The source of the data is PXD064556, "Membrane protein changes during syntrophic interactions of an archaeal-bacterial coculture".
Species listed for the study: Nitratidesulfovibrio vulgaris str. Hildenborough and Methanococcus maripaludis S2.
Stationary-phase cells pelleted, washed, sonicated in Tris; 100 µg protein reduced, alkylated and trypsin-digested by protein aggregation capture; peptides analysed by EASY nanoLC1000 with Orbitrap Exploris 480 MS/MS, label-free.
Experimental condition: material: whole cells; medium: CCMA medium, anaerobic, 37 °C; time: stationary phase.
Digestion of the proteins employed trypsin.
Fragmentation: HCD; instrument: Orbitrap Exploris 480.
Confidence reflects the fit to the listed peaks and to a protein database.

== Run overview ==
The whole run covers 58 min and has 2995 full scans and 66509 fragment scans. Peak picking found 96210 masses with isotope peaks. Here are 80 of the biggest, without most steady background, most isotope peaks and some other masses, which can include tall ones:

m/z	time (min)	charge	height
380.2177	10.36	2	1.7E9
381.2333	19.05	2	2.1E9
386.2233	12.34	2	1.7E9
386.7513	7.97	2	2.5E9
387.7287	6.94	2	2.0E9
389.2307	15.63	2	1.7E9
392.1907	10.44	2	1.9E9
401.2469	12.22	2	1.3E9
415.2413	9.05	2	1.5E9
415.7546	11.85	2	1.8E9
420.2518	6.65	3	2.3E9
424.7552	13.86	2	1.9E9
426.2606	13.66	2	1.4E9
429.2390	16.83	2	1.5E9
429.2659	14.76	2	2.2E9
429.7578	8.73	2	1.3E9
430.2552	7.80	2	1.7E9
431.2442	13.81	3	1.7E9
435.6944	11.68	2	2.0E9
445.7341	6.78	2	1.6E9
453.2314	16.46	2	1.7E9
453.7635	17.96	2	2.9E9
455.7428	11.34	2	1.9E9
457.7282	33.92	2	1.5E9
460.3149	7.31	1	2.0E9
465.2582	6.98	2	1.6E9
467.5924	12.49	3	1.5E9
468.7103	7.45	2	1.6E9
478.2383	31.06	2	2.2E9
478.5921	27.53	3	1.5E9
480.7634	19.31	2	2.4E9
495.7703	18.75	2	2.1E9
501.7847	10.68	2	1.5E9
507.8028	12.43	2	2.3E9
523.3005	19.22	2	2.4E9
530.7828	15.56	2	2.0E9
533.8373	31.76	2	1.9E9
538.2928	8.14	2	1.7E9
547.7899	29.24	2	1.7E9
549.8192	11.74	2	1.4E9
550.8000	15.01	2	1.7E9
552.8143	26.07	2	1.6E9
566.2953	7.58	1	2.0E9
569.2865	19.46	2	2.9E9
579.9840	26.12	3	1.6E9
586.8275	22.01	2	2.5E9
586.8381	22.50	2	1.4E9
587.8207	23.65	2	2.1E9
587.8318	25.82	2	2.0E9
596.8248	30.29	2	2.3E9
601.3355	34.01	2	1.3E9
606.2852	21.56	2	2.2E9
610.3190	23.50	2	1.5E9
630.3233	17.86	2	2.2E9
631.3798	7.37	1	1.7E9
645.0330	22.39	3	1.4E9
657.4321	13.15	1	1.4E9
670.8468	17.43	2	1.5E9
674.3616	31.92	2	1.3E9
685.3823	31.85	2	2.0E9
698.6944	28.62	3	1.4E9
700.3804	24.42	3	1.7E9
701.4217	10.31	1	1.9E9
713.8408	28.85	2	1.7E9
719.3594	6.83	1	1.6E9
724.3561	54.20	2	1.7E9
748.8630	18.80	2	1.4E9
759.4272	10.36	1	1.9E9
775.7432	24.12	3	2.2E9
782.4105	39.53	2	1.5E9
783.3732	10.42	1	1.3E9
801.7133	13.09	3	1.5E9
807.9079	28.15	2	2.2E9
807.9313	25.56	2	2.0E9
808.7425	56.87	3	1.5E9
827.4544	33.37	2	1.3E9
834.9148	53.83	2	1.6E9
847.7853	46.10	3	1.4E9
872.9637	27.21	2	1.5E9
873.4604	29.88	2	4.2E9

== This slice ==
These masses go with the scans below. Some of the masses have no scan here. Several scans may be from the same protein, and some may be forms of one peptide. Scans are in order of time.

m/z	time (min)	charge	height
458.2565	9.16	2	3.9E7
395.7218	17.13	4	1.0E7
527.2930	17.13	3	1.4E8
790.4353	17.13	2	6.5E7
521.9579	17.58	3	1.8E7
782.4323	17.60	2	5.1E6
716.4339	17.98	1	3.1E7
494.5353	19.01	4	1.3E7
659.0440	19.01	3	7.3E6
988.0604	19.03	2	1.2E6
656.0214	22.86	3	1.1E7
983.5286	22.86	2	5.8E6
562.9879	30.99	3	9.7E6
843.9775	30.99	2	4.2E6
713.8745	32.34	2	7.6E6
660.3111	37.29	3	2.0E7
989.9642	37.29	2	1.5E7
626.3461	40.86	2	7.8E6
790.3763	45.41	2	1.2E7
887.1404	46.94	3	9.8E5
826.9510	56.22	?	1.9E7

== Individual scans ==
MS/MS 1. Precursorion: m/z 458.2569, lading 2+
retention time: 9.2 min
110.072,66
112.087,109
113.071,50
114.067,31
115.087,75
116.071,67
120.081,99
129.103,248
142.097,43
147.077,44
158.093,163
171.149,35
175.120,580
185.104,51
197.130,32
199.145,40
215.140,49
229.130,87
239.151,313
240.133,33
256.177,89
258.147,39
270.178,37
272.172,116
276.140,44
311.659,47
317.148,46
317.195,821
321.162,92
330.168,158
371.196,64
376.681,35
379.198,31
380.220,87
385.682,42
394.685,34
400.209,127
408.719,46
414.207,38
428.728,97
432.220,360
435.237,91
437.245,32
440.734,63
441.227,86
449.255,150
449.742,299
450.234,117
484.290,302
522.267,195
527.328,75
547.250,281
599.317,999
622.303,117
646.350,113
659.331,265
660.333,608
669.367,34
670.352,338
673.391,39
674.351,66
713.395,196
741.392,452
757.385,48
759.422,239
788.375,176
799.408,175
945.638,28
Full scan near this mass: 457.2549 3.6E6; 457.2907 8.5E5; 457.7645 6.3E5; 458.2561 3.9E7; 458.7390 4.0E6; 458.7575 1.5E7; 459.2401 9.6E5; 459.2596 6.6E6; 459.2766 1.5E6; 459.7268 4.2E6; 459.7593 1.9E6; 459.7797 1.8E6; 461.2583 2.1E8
Assignments: immonium R-NH3 at 112.087, y_1-NH3 at 158.093, y_1 at 175.120, y_2-NH3 at 229.130, b_2-NH3 at 239.151, b_2 at 256.177, y_3 at 317.195, b_7++ at 371.196, y_7-NH3++ at 400.209, y_7++ at 408.719, y_4-H2O at 414.207, y_4 at 432.220, prec-H2O++ at 449.255, prec-NH3++ at 449.742, b_4 at 484.290, y_5 at 547.250, b_5 at 599.317, y_6 at 660.333, b_6 at 670.352, a_7 at 713.395, b_7 at 741.392, y_7-NH3 at 799.408
Candidate: VRIDDAAR - 0.99
Source protein: Hydrogenase, putative (DVU_2399, Q729F2, Nitratidesulfovibrio vulgaris)

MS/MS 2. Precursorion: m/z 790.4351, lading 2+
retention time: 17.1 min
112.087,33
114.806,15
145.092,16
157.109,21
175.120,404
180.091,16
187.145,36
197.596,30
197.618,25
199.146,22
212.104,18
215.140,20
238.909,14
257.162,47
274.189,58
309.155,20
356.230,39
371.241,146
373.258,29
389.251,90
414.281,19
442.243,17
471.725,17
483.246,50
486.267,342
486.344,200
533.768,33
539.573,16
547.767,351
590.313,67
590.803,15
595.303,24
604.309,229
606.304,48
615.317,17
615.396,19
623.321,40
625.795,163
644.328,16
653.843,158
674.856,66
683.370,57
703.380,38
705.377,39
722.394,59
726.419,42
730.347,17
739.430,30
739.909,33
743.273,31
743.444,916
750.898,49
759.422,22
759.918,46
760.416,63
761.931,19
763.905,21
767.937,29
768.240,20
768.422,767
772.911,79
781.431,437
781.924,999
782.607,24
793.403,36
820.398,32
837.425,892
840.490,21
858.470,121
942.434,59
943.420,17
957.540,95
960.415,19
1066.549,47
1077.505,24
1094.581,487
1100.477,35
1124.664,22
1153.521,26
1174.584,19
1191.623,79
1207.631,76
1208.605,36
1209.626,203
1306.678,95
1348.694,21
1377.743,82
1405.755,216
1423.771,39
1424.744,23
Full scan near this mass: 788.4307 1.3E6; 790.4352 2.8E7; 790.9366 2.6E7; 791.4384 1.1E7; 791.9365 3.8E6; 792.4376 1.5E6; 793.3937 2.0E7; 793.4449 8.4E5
Assignments: immonium R-NH3 at 112.087, y_1-H2O at 157.109, y_1 at 175.120, a_2 at 187.145, internal-VV at 199.146, b_2 at 215.140, y_2-NH3 at 257.162, y_2 at 274.189, y_3-NH3 at 356.230, b_3 at 371.241, y_3 at 373.258, b_8++ at 483.246, b_4 at 486.267, y_4 at 486.344, b_9++ at 547.767, b_10-H2O++ at 595.303, b_10++ at 604.309, b_5-NH3 at 606.304, b_11++ at 653.843, y_11-NH3++ at 674.856, y_11++ at 683.370, b_12++ at 703.380, b_6-NH3 at 705.377, b_6 at 722.394, y_6-NH3 at 726.419, y_12++ at 739.909, y_6 at 743.444, prec-H2O++ at 781.431, prec-NH3++ at 781.924, b_7-NH3 at 820.398, b_7 at 837.425, y_7 at 858.470, y_8 at 957.540, b_9-NH3 at 1077.505, y_10-H2O at 1191.623, y_10 at 1209.626, b_11 at 1306.678, y_11-NH3 at 1348.694, b_12 at 1405.755
Candidate: TLRDHVDQEIVVR - 0.99
Source protein: Nitrogen fixation protein NifU (DVU_0665, Q72EB3, Nitratidesulfovibrio vulgaris)

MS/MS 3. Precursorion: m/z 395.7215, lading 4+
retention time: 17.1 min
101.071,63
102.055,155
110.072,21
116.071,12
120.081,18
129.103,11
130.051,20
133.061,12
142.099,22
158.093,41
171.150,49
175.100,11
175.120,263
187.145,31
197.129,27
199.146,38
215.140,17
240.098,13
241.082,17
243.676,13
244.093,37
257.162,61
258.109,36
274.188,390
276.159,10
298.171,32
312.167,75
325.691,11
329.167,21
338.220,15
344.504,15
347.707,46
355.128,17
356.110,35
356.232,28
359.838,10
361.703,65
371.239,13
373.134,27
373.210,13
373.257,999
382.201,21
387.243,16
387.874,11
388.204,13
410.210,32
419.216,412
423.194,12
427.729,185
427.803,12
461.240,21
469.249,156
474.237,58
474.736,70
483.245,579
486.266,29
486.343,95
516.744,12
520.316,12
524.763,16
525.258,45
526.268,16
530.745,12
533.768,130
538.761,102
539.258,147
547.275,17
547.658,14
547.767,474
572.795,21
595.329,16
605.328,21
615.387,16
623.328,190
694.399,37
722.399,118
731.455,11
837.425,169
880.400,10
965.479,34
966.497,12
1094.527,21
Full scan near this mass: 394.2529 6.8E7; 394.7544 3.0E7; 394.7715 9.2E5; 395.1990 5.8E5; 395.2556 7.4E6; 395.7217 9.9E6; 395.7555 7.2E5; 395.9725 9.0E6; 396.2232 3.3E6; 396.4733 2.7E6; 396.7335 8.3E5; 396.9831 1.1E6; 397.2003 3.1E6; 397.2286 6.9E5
The same neutral mass as scan 2, at another charge and at about the same time. Recurring here: that scan's b_6, b_7, b_8++, b_9++, y_1, y_2, y_3 and y_4.
Assignments: immonium Q at 101.071, immonium E at 102.055, immonium H at 110.072, y_1-NH3 at 158.093, internal-VV-CO at 171.150, y_1 at 175.120, a_2 at 187.145, b_2-H2O at 197.129, internal-VV at 199.146, b_2 at 215.140, internal-QE-H2O at 240.098, y_4++ at 243.676, internal-DQ at 244.093, y_2-NH3 at 257.162, internal-QE at 258.109, y_2 at 274.188, b_5++ at 312.167, internal-DQE-H2O at 355.128, y_3-NH3 at 356.232, b_6++ at 361.703, b_3 at 371.239, internal-DQE at 373.134, y_3 at 373.257, b_7-H2O++ at 410.210, b_7++ at 419.216, b_8-H2O++ at 474.237, b_8-NH3++ at 474.736, b_8++ at 483.245, b_4 at 486.266, y_4 at 486.343, b_9-H2O++ at 538.761, b_9-NH3++ at 539.258, b_9++ at 547.767, a_5 at 595.329, y_5 at 615.387, b_5 at 623.328, a_6 at 694.399, b_6 at 722.399, b_7 at 837.425, b_8 at 965.479, b_9 at 1094.527
Candidate: TLRDHVDQEIVVR - 0.99
Source protein: Nitrogen fixation protein NifU (DVU_0665, Q72EB3, Nitratidesulfovibrio vulgaris)

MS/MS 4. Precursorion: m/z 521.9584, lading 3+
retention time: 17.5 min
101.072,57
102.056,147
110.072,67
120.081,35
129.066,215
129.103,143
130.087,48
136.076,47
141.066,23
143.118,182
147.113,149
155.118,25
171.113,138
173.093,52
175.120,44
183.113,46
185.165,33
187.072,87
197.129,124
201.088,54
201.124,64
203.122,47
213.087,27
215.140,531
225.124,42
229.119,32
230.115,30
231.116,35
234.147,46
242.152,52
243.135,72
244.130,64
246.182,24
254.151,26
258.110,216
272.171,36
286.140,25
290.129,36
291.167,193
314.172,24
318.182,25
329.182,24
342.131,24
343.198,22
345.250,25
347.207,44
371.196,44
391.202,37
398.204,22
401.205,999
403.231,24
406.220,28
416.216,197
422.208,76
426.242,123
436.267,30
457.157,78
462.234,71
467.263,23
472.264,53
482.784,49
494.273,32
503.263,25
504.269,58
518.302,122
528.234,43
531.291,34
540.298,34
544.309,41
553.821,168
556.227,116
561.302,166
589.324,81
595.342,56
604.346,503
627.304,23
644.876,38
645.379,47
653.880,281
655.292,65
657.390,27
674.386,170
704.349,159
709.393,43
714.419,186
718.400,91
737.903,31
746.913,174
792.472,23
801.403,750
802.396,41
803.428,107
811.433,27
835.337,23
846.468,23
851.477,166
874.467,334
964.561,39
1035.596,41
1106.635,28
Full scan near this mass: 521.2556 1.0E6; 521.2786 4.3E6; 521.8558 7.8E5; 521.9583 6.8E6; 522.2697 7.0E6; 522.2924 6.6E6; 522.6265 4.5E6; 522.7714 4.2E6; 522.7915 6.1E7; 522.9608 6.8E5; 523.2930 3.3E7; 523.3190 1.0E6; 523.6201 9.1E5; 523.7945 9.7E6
Assignments: a_2 at 101.072, immonium E at 102.056, immonium H at 110.072, b_2 at 129.066, y_1-H2O at 129.103, y_1-NH3 at 130.087, y_1 at 147.113, a_3 at 230.115, y_2-H2O at 244.130, b_3 at 258.110, internal-GEV at 286.140, internal-VTAA at 343.198, y_4-H2O at 398.204, internal-EVTA at 401.205, y_4 at 416.216, y_8++ at 426.242, internal-HGLK at 436.267, y_9++ at 482.784, y_10++ at 518.302, y_5 at 544.309, y_11++ at 553.821, y_12-H2O++ at 595.342, y_12++ at 604.346, y_13-H2O++ at 644.876, y_13-H2O++ 13C at 645.379, y_13++ at 653.880, y_6 at 657.390, y_14-H2O++ at 709.393, y_7 at 714.419, y_14++ at 718.400, y_15-H2O++ at 737.903, y_15++ at 746.913, y_8 at 851.477, y_9 at 964.561, y_10 at 1035.596, y_11 at 1106.635
Candidate: AGEVTAALHGLKPGDK - 0.99
Source protein: Hydrogenase, putative (DVU_2399, Q729F2, Nitratidesulfovibrio vulgaris)
Probable second peptide in the scan: EIPDEDVVK [z=2] - b_2 at 243.135, y_2 at 246.182, y_3 at 345.250, y_5 at 589.324, y_6 at 704.349, y_7 at 801.403

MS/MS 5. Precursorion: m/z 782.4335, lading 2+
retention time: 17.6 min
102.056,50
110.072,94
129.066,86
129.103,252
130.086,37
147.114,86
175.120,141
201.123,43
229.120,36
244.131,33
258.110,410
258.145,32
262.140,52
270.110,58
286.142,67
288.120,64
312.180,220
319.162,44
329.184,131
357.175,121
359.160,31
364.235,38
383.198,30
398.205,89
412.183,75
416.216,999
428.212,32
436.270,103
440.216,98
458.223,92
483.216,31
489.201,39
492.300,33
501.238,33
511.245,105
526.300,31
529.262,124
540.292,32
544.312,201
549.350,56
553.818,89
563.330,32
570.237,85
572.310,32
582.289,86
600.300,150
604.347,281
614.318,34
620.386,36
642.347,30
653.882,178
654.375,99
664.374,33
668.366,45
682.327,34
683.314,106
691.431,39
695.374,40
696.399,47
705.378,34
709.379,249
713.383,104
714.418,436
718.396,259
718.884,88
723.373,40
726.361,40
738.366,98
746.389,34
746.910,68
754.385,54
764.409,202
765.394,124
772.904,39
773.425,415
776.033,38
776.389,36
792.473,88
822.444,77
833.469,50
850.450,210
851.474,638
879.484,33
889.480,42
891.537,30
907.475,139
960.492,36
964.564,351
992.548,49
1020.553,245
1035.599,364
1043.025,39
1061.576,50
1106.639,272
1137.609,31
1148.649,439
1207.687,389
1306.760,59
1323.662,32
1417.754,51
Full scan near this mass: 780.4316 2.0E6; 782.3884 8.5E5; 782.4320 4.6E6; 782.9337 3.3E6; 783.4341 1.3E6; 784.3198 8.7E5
Same neutral mass as scan 4, at another charge and at about the same time. Recurring here: that scan's y_9, y_10, y_11, y_11++, y_12++, y_13++, y_14++ and y_15++.
Assignments: immonium E at 102.056, immonium H at 110.072, b_2 at 129.066, y_1-H2O at 129.103, y_1-NH3 at 130.086, y_1 at 147.114, internal-VT at 201.123, internal-EV at 229.120, y_2-H2O at 244.131, b_3 at 258.110, y_2 at 262.140, internal-PGD at 270.110, internal-GEV at 286.142, y_3 at 319.162, a_4 at 329.184, b_4 at 357.175, y_4-H2O at 398.205, y_4 at 416.216, internal-HGLK at 436.270, b_5-H2O at 440.216, b_5 at 458.223, b_6-H2O at 511.245, y_5-H2O at 526.300, b_6 at 529.262, y_5 at 544.312, y_11++ at 553.818, a_7 at 572.310, b_7-H2O at 582.289, b_7 at 600.300, y_12++ at 604.347, y_13++ at 653.882, b_8-H2O at 695.374, y_7-H2O at 696.399, b_15++ at 709.379, b_8 at 713.383, y_7 at 714.418, y_14++ at 718.396, y_15++ at 746.910, prec-H2O++ at 773.425, y_8-H2O at 833.469, b_9 at 850.450, y_8 at 851.474, b_10 at 907.475, y_9 at 964.564, b_11 at 1020.553, y_10 at 1035.599, y_11 at 1106.639, b_12 at 1148.649, y_12 at 1207.687, y_13 at 1306.760, b_15 at 1417.754
Candidate: AGEVTAALHGLKPGDK - 0.99
Source protein: Hydrogenase, putative (DVU_2399, Q729F2, Nitratidesulfovibrio vulgaris)

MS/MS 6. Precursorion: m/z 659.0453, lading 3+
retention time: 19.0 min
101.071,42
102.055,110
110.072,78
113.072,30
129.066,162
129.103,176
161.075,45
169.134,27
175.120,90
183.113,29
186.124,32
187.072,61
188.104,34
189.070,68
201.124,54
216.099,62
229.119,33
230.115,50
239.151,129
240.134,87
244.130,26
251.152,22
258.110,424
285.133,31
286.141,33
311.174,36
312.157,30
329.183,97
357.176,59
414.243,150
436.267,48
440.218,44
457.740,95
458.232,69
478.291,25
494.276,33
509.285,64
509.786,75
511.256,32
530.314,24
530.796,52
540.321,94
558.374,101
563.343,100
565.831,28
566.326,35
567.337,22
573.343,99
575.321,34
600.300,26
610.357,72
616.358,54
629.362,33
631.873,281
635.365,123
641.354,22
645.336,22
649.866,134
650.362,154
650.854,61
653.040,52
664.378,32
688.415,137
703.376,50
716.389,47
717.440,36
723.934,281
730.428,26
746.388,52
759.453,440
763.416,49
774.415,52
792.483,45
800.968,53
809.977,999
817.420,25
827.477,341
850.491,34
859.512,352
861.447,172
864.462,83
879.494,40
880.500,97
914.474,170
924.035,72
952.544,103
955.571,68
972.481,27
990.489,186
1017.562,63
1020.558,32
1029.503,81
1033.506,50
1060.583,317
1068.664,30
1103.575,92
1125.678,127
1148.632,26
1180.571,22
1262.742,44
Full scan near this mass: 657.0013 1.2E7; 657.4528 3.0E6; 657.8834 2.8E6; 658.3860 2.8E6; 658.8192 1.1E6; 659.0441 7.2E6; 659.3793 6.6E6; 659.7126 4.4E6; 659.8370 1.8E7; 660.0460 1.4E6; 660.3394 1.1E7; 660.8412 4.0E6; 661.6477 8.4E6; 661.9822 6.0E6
Relative to scan 4, the neutral mass is about 411.26 Da heavier. Shared peaks include scan 4's b_2 and b_3. Moved by the same mass: scan 4's y_1 to 558.374 (y_5 here), y_4 to 827.477 (y_8 here), y_5 to 955.571 (y_9 here), y_6 to 1068.664 (y_10 here), y_7 to 1125.678 (y_11 here).
Assignments: a_2 at 101.071, immonium E at 102.055, immonium H at 110.072, b_2 at 129.066, y_1 at 175.120, internal-VT-H2O at 183.113, internal-GE at 187.072, internal-VT at 201.124, internal-EV at 229.119, a_3 at 230.115, internal-DK at 244.130, internal-LH at 251.152, b_3 at 258.110, internal-GEV at 286.141, b_4 at 357.176, y_8++ at 414.243, internal-HGLK at 436.267, b_5-H2O at 440.218, y_9++ at 478.291, b_6-H2O at 511.256, y_5 at 558.374, y_11++ at 563.343, y_17+++ at 573.343, b_7 at 600.300, y_18+++ at 616.358, y_12++ at 631.873, y_19+++ at 635.365, prec-H2O+++ at 653.040, y_13++ at 688.415, y_14++ at 723.934, y_7 at 730.428, y_15++ at 759.453, y_16-H2O++ at 800.968, y_16++ at 809.977, y_8 at 827.477, y_17++ at 859.512, y_18++ at 924.035, y_19++ at 952.544, y_9 at 955.571, b_11 at 1020.558, y_10 at 1068.664, y_11 at 1125.678, y_12 at 1262.742
Candidate: AGEVTAALHGLKPGDKVGVR - 0.99
Source protein: Hydrogenase, putative (DVU_2399, Q729F2, Nitratidesulfovibrio vulgaris)
Probable second peptide in the scan: NTLESAQTELGR [z=2] - b_2 at 216.099, b_3 at 329.183, y_5 at 575.321, y_6 at 703.376, y_7 at 774.415, y_8 at 861.447, y_9 at 990.489, y_10 at 1103.575

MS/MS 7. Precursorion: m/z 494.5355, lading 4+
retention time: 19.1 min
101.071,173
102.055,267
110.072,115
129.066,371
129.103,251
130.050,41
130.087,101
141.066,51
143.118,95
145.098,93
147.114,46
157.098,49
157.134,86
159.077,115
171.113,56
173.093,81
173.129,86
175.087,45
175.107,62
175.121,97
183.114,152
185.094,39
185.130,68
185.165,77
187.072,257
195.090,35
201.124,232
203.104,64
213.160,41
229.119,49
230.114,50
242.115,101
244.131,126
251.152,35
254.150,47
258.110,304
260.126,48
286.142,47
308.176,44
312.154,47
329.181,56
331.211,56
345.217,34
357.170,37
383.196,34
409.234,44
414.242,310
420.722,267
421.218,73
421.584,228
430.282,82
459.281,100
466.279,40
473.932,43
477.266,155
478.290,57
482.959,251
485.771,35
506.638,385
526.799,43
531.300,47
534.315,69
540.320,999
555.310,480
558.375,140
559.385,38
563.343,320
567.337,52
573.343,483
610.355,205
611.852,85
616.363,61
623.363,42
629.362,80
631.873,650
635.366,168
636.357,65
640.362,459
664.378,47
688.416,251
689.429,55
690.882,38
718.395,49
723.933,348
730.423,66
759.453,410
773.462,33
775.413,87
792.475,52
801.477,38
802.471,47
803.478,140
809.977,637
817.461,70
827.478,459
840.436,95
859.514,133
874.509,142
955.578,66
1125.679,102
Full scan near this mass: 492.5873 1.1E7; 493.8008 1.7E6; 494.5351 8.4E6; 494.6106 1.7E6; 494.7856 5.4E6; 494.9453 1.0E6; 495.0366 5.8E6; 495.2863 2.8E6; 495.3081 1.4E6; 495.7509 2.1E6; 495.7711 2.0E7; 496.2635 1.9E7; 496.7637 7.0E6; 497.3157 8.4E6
The same neutral mass as scan 6, in a different charge state and at about the same time. Shared peaks include that scan's y_13++, y_14++, y_15++, y_16++, y_17++, y_17+++, y_18+++ and y_19+++.
Assignments: a_2 at 101.071, immonium E at 102.055, immonium H at 110.072, b_2 at 129.066, internal-VG-CO at 129.103, internal-GL-CO at 143.118, internal-TA-CO at 145.098, internal-VG at 157.098, internal-AL-CO at 157.134, internal-GE-CO at 159.077, internal-GL at 171.113, internal-TA at 173.093, internal-VT-CO at 173.129, y_1 at 175.121, internal-VT-H2O at 183.114, internal-AL at 185.130, internal-GE at 187.072, internal-HG at 195.090, internal-VT at 201.124, internal-EV at 229.119, a_3 at 230.114, internal-DK at 244.131, internal-LH at 251.152, b_3 at 258.110, internal-GEV at 286.142, internal-LHG at 308.176, y_3 at 331.211, y_8++ at 414.242, y_12+++ at 421.584, y_4 at 430.282, y_13+++ at 459.281, y_9++ at 478.290, y_14+++ at 482.959, y_15+++ at 506.638, y_16+++ at 540.320, y_5 at 558.375, y_11++ at 563.343, y_17+++ at 573.343, y_18+++ at 616.363, y_12++ at 631.873, y_19+++ at 635.366, y_13++ at 688.416, y_14++ at 723.933, y_7 at 730.423, y_15++ at 759.453, y_16++ at 809.977, y_8 at 827.478, y_17++ at 859.514, y_9 at 955.578, y_11 at 1125.679
Candidate: AGEVTAALHGLKPGDKVGVR - 0.99
Source protein: Hydrogenase, putative (DVU_2399, Q729F2, Nitratidesulfovibrio vulgaris)

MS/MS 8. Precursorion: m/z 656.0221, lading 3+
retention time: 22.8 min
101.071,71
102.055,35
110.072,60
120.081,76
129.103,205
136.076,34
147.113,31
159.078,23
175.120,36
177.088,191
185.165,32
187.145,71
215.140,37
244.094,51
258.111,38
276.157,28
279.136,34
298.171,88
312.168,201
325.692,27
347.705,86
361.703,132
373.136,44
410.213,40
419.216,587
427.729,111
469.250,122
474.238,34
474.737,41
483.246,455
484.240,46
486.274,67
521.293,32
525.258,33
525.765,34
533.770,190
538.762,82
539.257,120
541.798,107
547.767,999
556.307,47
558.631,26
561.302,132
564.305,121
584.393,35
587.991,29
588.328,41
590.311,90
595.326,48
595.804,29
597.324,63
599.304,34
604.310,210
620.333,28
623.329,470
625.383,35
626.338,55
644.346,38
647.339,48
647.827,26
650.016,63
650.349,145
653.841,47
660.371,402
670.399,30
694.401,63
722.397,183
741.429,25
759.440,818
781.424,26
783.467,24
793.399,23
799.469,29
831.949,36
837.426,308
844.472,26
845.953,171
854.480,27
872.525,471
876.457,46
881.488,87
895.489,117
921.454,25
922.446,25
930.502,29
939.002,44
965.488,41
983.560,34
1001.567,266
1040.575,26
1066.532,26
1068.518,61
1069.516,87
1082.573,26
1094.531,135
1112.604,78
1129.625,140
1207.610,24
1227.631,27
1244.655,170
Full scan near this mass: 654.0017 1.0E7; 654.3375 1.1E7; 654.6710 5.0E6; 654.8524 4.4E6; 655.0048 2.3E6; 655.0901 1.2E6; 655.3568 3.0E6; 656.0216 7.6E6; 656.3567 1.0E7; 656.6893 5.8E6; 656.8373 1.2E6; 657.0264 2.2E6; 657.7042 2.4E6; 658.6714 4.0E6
Against scan 3, this peptide measures about 386.19 Da heavier. Recurring here: scan 3's b_6, b_6++, b_7, b_7++, b_8, b_8++, b_9 and b_9++. Shifted by that mass: scan 3's y_1 to 561.302 (y_5 here), y_2 to 660.371 (y_6 here), y_3 to 759.440 (y_7 here), y_4 to 872.525 (y_8 here), y_5 to 1001.567 (y_9 here).
Assignments: immonium Q at 101.071, immonium E at 102.055, immonium H at 110.072, y_2-H2O at 159.078, y_2 at 177.088, a_2 at 187.145, b_2 at 215.140, internal-DQ at 244.094, internal-QE at 258.111, y_3 at 276.157, b_5++ at 312.168, b_6++ at 361.703, internal-DQE at 373.136, b_7-H2O++ at 410.213, b_7++ at 419.216, b_8-H2O++ at 474.238, b_8-NH3++ at 474.737, b_8++ at 483.246, b_4 at 486.274, b_9-H2O++ at 538.762, b_9-NH3++ at 539.257, b_9++ at 547.767, y_10-H2O++ at 556.307, y_5 at 561.302, b_10++ at 604.310, b_5 at 623.329, prec-H2O+++ at 650.016, prec-NH3+++ at 650.349, b_11++ at 653.841, y_6 at 660.371, a_6 at 694.401, b_6 at 722.397, y_7-H2O at 741.429, y_7 at 759.440, b_13++ at 781.424, b_7 at 837.426, b_14++ at 845.953, y_8 at 872.525, y_15++ at 876.457, b_15++ at 895.489, b_16++ at 939.002, b_8 at 965.488, y_9-H2O at 983.560, y_9 at 1001.567, a_9 at 1066.532, b_9 at 1094.531, y_10-NH3 at 1112.604, y_10 at 1129.625, b_10 at 1207.610, y_11-NH3 at 1227.631, y_11 at 1244.655
Candidate: TLRDHVDQEIVVREVSA - 0.99
Source protein: Nitrogen fixation protein NifU (DVU_0665, Q72EB3, Nitratidesulfovibrio vulgaris)

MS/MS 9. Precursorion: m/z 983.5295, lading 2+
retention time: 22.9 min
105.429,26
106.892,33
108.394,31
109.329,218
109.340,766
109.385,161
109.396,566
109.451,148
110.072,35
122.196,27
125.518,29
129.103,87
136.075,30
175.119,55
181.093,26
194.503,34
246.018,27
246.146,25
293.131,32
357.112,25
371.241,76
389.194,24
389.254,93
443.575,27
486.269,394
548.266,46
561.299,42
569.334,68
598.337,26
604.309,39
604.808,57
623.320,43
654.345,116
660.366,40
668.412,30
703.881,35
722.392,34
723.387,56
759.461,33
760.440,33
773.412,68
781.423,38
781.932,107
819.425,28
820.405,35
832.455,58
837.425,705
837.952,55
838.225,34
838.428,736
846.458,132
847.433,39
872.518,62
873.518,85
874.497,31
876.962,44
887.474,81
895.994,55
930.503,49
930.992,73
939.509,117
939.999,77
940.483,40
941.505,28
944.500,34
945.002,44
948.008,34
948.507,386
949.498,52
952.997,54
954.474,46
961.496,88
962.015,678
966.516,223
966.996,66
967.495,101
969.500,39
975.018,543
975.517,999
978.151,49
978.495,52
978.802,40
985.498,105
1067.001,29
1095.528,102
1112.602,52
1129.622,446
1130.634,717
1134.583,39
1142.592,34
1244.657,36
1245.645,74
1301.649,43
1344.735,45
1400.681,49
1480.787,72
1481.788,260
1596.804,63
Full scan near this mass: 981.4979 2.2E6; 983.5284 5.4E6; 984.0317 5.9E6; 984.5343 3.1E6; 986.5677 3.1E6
Same neutral mass as scan 8, at another charge and at about the same time. The peaks in common include that scan's b_7, b_10++, b_13++, y_5, y_6, y_8, y_10 and y_11.
Assignments: immonium H at 110.072, b_3 at 371.241, b_4 at 486.269, y_5 at 561.299, b_10++ at 604.309, b_10++ 13C at 604.808, b_5 at 623.320, y_6 at 660.366, b_6 at 722.392, b_13++ at 781.423, b_7-H2O at 819.425, b_7-NH3 at 820.405, b_7 at 837.425, b_7 13C at 838.428, y_8 at 872.518, prec-NH3++ at 975.018, prec-NH3++ 13C at 975.517, y_10-NH3 at 1112.602, y_10 at 1129.622, y_11 at 1244.657, y_13 at 1480.787
Candidate: TLRDHVDQEIVVREVSA - 0.99
Source protein: Nitrogen fixation protein NifU (DVU_0665, Q72EB3, Nitratidesulfovibrio vulgaris)

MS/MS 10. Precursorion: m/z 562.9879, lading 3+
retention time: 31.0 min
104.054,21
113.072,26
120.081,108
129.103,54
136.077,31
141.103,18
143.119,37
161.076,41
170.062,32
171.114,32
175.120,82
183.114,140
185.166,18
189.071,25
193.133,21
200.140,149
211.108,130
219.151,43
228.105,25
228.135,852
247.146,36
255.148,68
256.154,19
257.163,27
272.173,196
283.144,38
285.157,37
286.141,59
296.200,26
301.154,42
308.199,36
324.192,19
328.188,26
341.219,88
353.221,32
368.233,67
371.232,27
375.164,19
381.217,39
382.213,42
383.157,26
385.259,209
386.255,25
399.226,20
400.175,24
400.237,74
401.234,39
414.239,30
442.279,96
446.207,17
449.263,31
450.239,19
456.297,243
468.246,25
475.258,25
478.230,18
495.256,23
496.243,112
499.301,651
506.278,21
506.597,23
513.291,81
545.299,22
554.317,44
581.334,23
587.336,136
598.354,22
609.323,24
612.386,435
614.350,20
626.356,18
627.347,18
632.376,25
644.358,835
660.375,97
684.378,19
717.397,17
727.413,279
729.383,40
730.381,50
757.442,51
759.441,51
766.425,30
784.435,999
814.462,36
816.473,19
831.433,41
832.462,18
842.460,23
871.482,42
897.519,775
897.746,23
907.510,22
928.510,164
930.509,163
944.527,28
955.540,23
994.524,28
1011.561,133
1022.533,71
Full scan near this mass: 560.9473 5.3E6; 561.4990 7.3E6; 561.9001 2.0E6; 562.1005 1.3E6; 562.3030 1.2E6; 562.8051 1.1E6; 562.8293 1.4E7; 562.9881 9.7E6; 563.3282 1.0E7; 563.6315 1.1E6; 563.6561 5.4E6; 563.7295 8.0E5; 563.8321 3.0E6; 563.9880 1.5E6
Assignments: immonium M at 104.054, immonium F at 120.081, y_1 at 175.120, y_3++ at 193.133, b_3-H2O at 283.144, internal-GGGI at 285.157, b_3 at 301.154, internal-DIV at 328.188, y_3-NH3 at 368.233, y_3 at 385.259, y_8-NH3++ at 399.226, b_4 at 414.239, y_4 at 456.297, internal-DIVF at 475.258, b_11-H2O++ at 513.291, y_5 at 587.336, a_6 at 632.376, y_6 at 644.358, b_6 at 660.375, y_7 at 757.442, b_7 at 759.441, y_8 at 814.462, b_8 at 816.473, y_9 at 871.482, y_10 at 928.510, b_10 at 930.509
Candidate: GKDIVFVGGGIGMAPLR - 0.98
Source protein: Hydrogenase, putative (DVU_2399, Q729F2, Nitratidesulfovibrio vulgaris)
Probable second peptide in the scan: LNLGDIGGIPR [z=2] - b_2 at 228.135, y_2 at 272.173, b_3 at 341.219, y_4 at 442.279, y_5 at 499.301, y_6 at 612.386, b_6 at 626.356, y_7 at 727.413, y_8 at 784.435, y_9 at 897.519, y_10 at 1011.561

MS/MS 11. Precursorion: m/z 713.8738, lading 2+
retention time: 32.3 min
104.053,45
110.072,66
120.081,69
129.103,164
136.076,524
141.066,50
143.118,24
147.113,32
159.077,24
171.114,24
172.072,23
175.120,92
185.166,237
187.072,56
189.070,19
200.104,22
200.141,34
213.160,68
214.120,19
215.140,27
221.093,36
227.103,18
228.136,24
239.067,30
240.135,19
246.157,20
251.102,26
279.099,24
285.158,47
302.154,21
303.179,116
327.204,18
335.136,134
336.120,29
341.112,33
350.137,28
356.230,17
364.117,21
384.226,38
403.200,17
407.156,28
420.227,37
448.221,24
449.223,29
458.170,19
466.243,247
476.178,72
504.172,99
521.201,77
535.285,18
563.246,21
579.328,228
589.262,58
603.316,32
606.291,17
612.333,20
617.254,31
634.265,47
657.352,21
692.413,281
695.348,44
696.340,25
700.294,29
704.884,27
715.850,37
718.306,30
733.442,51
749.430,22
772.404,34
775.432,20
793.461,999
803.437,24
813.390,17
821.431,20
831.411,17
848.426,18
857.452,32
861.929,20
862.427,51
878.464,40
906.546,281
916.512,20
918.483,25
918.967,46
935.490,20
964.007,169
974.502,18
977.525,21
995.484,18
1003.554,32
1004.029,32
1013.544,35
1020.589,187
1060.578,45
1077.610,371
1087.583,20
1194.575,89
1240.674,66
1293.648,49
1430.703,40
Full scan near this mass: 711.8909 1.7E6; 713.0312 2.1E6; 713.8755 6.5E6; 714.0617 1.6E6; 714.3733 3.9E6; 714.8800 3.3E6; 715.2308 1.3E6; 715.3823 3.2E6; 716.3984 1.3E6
Assignments: immonium Y at 136.076, a_2 at 159.077, internal-GN at 172.072, y_1 at 175.120, b_2 at 187.072, internal-NI-CO at 200.141, internal-IT at 215.140, internal-YG at 221.093, internal-NI at 228.136, y_2 at 246.157, internal-DY-CO at 251.102, internal-DY at 279.099, internal-GNI at 285.158, y_3 at 303.179, internal-YGN at 335.136, internal-DYG at 336.120, b_3 at 350.137, b_4 at 407.156, internal-YGNI at 448.221, y_4 at 466.243, b_5-NH3 at 504.172, b_5 at 521.201, y_5 at 579.328, y_11-NH3++ at 612.333, b_6-NH3 at 617.254, y_6 at 692.413, b_7-NH3 at 718.306, y_7 at 793.461, b_8 at 848.426, y_8 at 906.546, y_9-NH3 at 1003.554, y_9 at 1020.589, y_10-NH3 at 1060.578, y_10 at 1077.610, y_11 at 1240.674
Candidate: ADYGNITLLYGAR - 0.99
Source protein: Hydrogenase, putative (DVU_2399, Q729F2, Nitratidesulfovibrio vulgaris)

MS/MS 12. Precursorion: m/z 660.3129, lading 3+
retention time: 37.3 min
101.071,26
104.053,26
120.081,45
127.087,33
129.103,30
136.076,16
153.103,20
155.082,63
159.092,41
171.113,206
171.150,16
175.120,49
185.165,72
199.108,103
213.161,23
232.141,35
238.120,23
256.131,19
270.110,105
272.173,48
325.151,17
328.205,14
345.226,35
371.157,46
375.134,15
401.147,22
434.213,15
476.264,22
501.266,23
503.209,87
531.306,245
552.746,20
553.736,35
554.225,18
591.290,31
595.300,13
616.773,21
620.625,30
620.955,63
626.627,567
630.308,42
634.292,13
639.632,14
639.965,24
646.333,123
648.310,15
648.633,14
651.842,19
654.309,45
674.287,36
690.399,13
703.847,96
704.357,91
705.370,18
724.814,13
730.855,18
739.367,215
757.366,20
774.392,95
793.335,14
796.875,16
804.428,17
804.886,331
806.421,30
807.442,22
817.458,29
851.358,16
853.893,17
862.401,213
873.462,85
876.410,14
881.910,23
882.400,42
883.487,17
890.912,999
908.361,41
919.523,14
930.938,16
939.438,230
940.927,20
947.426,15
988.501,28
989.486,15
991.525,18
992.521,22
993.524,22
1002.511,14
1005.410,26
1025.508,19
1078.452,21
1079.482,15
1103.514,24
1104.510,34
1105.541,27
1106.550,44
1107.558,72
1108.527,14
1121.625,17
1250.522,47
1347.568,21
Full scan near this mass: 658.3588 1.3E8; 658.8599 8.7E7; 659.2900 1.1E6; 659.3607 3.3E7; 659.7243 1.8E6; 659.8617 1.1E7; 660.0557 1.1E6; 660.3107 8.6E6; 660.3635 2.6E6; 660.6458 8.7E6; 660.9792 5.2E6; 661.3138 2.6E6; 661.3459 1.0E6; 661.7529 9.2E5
Assignments: immonium Q at 101.071, immonium M at 104.053, immonium F at 120.081, internal-PG-CO at 127.087, internal-PG at 155.082, immonium W at 159.092, a_2 at 171.113, y_1 at 175.120, b_2 at 199.108, y_2 at 232.141, b_3-H2O at 238.120, b_3 at 256.131, internal-PGD at 270.110, y_3 at 345.226, b_4 at 371.157, internal-GDMA at 375.134, y_4 at 531.306, b_10++ at 553.736, y_16+++ at 626.627, y_10++ at 630.308, y_5 at 646.333, prec-H2O+++ at 654.309, y_11++ at 703.847, b_13++ at 724.814, y_12-NH3++ at 730.855, y_12++ at 739.367, y_6-NH3 at 757.366, y_6 at 774.392, y_13++ at 804.886, y_14-NH3++ at 853.893, y_14++ at 862.401, y_7 at 873.462, b_8 at 876.410, y_15-H2O++ at 881.910, y_15-NH3++ at 882.400, y_15++ at 890.912, y_16++ at 939.438, y_9 at 1103.514
Candidate: TPGDMAFRDDVQDWLGR - 0.99
Source protein: Hydrogenase, putative (DVU_2399, Q729F2, Nitratidesulfovibrio vulgaris)

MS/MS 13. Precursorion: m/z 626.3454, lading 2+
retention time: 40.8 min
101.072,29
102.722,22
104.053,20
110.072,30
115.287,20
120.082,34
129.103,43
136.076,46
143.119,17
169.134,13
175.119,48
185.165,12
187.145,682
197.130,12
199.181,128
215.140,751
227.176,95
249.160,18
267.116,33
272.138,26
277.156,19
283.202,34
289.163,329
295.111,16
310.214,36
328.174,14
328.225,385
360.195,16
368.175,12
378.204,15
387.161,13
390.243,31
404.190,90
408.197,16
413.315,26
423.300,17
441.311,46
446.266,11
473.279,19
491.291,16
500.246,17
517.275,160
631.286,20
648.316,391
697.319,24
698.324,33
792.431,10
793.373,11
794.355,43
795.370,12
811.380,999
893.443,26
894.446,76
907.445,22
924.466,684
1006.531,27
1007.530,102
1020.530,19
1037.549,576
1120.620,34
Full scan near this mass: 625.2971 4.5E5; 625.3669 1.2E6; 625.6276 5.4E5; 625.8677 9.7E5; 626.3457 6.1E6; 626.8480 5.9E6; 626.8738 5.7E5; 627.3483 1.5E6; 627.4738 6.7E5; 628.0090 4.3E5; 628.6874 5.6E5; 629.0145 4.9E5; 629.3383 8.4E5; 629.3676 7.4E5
Assignments: immonium M at 104.053, immonium Y at 136.076, y_1 at 175.119, a_2 at 187.145, b_2-H2O at 197.130, internal-LL-CO at 199.181, b_2 at 215.140, internal-LL at 227.176, internal-LY-CO at 249.160, internal-YM-CO at 267.116, y_2-NH3 at 272.138, internal-LY at 277.156, y_2 at 289.163, internal-YM at 295.111, b_3-H2O at 310.214, b_3 at 328.225, y_3-NH3 at 387.161, internal-LLY at 390.243, y_3 at 404.190, internal-LYM at 408.197, a_4 at 413.315, b_4-H2O at 423.300, b_4 at 441.311, y_4-NH3 at 500.246, y_4 at 517.275, y_5-NH3 at 631.286, y_5 at 648.316, y_6-H2O at 793.373, y_6-NH3 at 794.355, y_6 at 811.380, y_7-NH3 at 907.445, y_7 at 924.466, y_8-NH3 at 1020.530, y_8 at 1037.549
Candidate: TLLLYMLDNR - 0.99
Source protein: Hydrogenase, putative (DVU_2399, Q729F2, Nitratidesulfovibrio vulgaris)

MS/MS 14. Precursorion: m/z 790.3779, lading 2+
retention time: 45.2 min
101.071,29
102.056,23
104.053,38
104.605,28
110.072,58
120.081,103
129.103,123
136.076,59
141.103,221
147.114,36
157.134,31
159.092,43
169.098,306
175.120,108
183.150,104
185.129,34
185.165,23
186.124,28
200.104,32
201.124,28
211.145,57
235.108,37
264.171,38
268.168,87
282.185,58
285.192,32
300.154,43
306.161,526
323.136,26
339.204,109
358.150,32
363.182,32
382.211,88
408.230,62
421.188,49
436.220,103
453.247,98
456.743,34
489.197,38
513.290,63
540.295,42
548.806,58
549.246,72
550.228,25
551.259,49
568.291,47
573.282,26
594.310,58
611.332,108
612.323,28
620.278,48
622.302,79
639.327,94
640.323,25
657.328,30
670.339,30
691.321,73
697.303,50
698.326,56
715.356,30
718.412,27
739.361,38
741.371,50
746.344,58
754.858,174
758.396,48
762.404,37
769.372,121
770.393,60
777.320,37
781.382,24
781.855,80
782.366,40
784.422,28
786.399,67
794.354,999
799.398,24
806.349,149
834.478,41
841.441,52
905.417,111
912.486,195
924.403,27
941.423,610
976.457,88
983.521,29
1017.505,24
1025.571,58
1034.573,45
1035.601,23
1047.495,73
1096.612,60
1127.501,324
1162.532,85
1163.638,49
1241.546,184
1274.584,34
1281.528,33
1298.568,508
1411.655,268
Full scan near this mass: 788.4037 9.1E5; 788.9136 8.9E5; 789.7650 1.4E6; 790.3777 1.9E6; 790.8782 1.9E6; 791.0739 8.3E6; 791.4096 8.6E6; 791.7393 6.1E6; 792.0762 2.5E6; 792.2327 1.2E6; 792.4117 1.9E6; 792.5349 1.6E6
Assignments: immonium E at 102.056, immonium M at 104.053, immonium F at 120.081, a_2 at 141.103, immonium W at 159.092, b_2 at 169.098, y_1 at 175.120, internal-PL-CO at 183.150, internal-PL at 211.145, b_3-H2O at 264.171, internal-PLG at 268.168, b_3 at 282.185, y_2 at 306.161, b_4 at 339.204, internal-GNW at 358.150, internal-PLGN at 382.211, y_3 at 421.188, b_5-NH3 at 436.220, b_5 at 453.247, internal-PFED at 489.197, y_4 at 550.228, internal-PLGNW at 568.291, a_6 at 611.332, b_6-NH3 at 622.302, b_6 at 639.327, y_5 at 697.303, internal-PLGNWF at 715.356, y_12-NH3++ at 746.344, y_12++ at 754.858, b_7-NH3 at 769.372, y_6-NH3 at 777.320, prec-NH3++ at 781.855, b_7 at 786.399, y_6 at 794.354, y_7-NH3 at 924.403, y_7 at 941.423, y_8 at 1127.501, y_9 at 1241.546, b_11 at 1274.584, y_10 at 1298.568, y_11 at 1411.655
Candidate: APLGNWFPFEDMR - 0.99
Source protein: Hydrogenase, putative (DVU_2399, Q729F2, Nitratidesulfovibrio vulgaris)
Probable second peptide in the scan: AALGKGDDLALALDAAVDAAGEGMR [z=3] - y_3 at 363.182, y_5 at 549.246, y_7 at 691.321, y_8 at 806.349, b_9 at 841.441, y_9 at 905.417, b_10 at 912.486, y_10 at 976.457, b_11 at 1025.571, y_11 at 1047.495

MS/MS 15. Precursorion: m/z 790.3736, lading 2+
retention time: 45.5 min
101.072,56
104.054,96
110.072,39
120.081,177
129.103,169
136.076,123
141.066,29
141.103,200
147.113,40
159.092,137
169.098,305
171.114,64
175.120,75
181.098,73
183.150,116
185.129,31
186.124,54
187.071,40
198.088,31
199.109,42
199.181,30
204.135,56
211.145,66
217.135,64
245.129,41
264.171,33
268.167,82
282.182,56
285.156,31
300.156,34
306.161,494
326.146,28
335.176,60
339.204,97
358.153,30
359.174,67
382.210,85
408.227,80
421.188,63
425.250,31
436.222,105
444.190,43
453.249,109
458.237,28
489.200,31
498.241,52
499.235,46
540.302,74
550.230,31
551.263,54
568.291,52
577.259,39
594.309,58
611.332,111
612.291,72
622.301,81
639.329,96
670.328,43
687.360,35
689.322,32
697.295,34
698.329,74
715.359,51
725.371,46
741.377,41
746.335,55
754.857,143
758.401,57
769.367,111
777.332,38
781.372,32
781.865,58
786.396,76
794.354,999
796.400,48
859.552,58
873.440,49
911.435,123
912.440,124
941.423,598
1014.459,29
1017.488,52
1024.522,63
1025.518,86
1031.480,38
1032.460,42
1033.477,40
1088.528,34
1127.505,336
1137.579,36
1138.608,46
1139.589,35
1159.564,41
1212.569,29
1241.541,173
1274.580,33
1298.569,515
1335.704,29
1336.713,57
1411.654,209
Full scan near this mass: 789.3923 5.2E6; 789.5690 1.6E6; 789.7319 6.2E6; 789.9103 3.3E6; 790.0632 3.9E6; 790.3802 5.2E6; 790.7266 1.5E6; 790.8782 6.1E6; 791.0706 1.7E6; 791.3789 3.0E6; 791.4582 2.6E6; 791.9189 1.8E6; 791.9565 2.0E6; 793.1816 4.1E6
The same precursor as scan 14 and at about the same time. Recurring here: scan 14's y_5, y_6, y_7, y_8, y_9, y_10, y_11 and y_12++.
Assignments: immonium M at 104.054, immonium F at 120.081, a_2 at 141.103, immonium W at 159.092, b_2 at 169.098, internal-LG at 171.114, y_1 at 175.120, internal-PL-CO at 183.150, internal-PL at 211.145, internal-FP-CO at 217.135, internal-FP at 245.129, b_3-H2O at 264.171, internal-PLG at 268.167, b_3 at 282.182, internal-LGN at 285.156, y_2 at 306.161, b_4 at 339.204, internal-GNW at 358.153, internal-PLGN at 382.210, y_3 at 421.188, a_5 at 425.250, b_5-NH3 at 436.222, b_5 at 453.249, internal-PFED at 489.200, y_4 at 550.230, internal-PLGNW at 568.291, a_6 at 611.332, b_6-NH3 at 622.301, b_6 at 639.329, y_5 at 697.295, internal-PLGNWF at 715.359, y_12++ at 754.857, a_7 at 758.401, b_7-NH3 at 769.367, y_6-NH3 at 777.332, prec-H2O++ at 781.372, prec-NH3++ at 781.865, b_7 at 786.396, y_6 at 794.354, y_7 at 941.423, y_8 at 1127.505, b_10 at 1159.564, y_9 at 1241.541, b_11 at 1274.580, y_10 at 1298.569, y_11 at 1411.654
Candidate: APLGNWFPFEDMR - 0.99
Source protein: Hydrogenase, putative (DVU_2399, Q729F2, Nitratidesulfovibrio vulgaris)
Probable second peptide in the scan: MGPSMALGGTQPTLIDALNYMGK [z=3] - y_1 at 147.113, y_2 at 204.135, y_3 at 335.176, y_4 at 498.241, y_6 at 725.371, y_8 at 911.435, y_9 at 1024.522, y_12 at 1335.704

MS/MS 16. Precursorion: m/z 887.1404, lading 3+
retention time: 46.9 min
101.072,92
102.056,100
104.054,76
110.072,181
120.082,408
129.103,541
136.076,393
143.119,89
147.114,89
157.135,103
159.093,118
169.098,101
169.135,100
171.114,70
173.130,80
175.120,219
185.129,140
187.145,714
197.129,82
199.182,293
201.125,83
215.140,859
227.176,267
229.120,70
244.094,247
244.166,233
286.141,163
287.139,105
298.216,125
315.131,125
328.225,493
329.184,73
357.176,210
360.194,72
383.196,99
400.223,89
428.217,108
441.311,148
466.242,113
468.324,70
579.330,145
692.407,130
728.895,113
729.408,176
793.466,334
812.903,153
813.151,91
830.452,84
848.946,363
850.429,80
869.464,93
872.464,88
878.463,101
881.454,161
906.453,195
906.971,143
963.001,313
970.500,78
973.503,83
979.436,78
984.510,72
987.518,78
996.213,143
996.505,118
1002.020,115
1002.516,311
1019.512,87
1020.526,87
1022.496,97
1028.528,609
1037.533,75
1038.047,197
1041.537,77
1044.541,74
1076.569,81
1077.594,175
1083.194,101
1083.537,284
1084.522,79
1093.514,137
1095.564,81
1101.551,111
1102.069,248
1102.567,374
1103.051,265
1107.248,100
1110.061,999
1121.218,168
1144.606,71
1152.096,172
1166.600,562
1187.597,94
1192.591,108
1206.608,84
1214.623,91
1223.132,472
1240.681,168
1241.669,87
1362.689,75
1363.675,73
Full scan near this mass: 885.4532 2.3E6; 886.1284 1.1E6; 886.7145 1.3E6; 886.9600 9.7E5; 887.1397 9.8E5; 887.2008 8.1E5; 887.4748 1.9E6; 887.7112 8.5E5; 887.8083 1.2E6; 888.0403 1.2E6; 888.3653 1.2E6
Against scan 11, this peptide measures about 1232.67 Da heavier. The peaks in common include scan 11's y_1, y_4, y_5, y_6, y_7, y_10 and y_11.
Assignments: immonium M at 104.054, immonium Y at 136.076, y_1 at 175.120, a_2 at 187.145, b_2-H2O at 197.129, internal-LL-CO at 199.182, internal-LD-CO at 201.125, b_2 at 215.140, internal-LL at 227.176, internal-LD at 229.120, b_3 at 328.225, internal-NIT at 329.184, b_4 at 441.311, y_4 at 466.242, y_5 at 579.330, y_6 at 692.407, y_7 at 793.466, y_15++ at 848.946, prec-NH3+++ at 881.454, y_16++ at 906.453, y_17++ at 963.001, b_17++ at 984.510, y_18-H2O++ at 1019.512, y_18++ at 1028.528, y_10 at 1077.594, y_19-NH3++ at 1101.551, y_19++ at 1110.061, y_20++ at 1166.600, y_21-NH3++ at 1214.623, y_21++ at 1223.132, y_11 at 1240.681
Candidate: TLLLYMLDNRADYGNITLLYGAR - 0.99
Source protein: Hydrogenase, putative (DVU_2399, Q729F2, Nitratidesulfovibrio vulgaris)

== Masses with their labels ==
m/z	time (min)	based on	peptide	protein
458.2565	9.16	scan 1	VRIDDAAR	Hydrogenase, putative (Q729F2)
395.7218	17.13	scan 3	TLRDHVDQEIVVR	Nitrogen fixation protein NifU (Q72EB3)
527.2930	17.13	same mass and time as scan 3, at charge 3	TLRDHVDQEIVVR	Nitrogen fixation protein NifU (Q72EB3)
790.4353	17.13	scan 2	TLRDHVDQEIVVR	Nitrogen fixation protein NifU (Q72EB3)
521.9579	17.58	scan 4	AGEVTAALHGLKPGDK	Hydrogenase, putative (Q729F2)
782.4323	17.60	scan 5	AGEVTAALHGLKPGDK	Hydrogenase, putative (Q729F2)
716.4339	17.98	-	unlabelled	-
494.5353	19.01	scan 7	AGEVTAALHGLKPGDKVGVR	Hydrogenase, putative (Q729F2)
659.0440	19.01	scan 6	AGEVTAALHGLKPGDKVGVR	Hydrogenase, putative (Q729F2)
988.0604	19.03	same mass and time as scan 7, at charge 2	AGEVTAALHGLKPGDKVGVR	Hydrogenase, putative (Q729F2)
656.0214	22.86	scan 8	TLRDHVDQEIVVREVSA	Nitrogen fixation protein NifU (Q72EB3)
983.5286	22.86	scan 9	TLRDHVDQEIVVREVSA	Nitrogen fixation protein NifU (Q72EB3)
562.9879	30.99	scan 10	GKDIVFVGGGIGMAPLR	Hydrogenase, putative (Q729F2)
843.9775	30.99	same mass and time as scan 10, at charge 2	GKDIVFVGGGIGMAPLR	Hydrogenase, putative (Q729F2)
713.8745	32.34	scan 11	ADYGNITLLYGAR	Hydrogenase, putative (Q729F2)
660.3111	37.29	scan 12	TPGDMAFRDDVQDWLGR	Hydrogenase, putative (Q729F2)
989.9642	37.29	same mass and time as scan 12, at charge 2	TPGDMAFRDDVQDWLGR	Hydrogenase, putative (Q729F2)
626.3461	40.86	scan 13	TLLLYMLDNR	Hydrogenase, putative (Q729F2)
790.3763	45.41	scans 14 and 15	APLGNWFPFEDMR	Hydrogenase, putative (Q729F2)
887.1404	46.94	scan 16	TLLLYMLDNRADYGNITLLYGAR	Hydrogenase, putative (Q729F2)
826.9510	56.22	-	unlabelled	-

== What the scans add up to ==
- Scans 1, 4, 5, 6, 7, 10, 11, 12, 13, 14, 15 and 16: 9 peptides of Hydrogenase, putative (DVU_2399, Q729F2, Nitratidesulfovibrio vulgaris). These scans cover residues 35-42 and 85-174 of its 283 residues.
- Scans 2, 3, 8 and 9: 2 peptides of Nitrogen fixation protein NifU (DVU_0665, Q72EB3, Nitratidesulfovibrio vulgaris). These scans cover residues 265-281 of its 281 residues.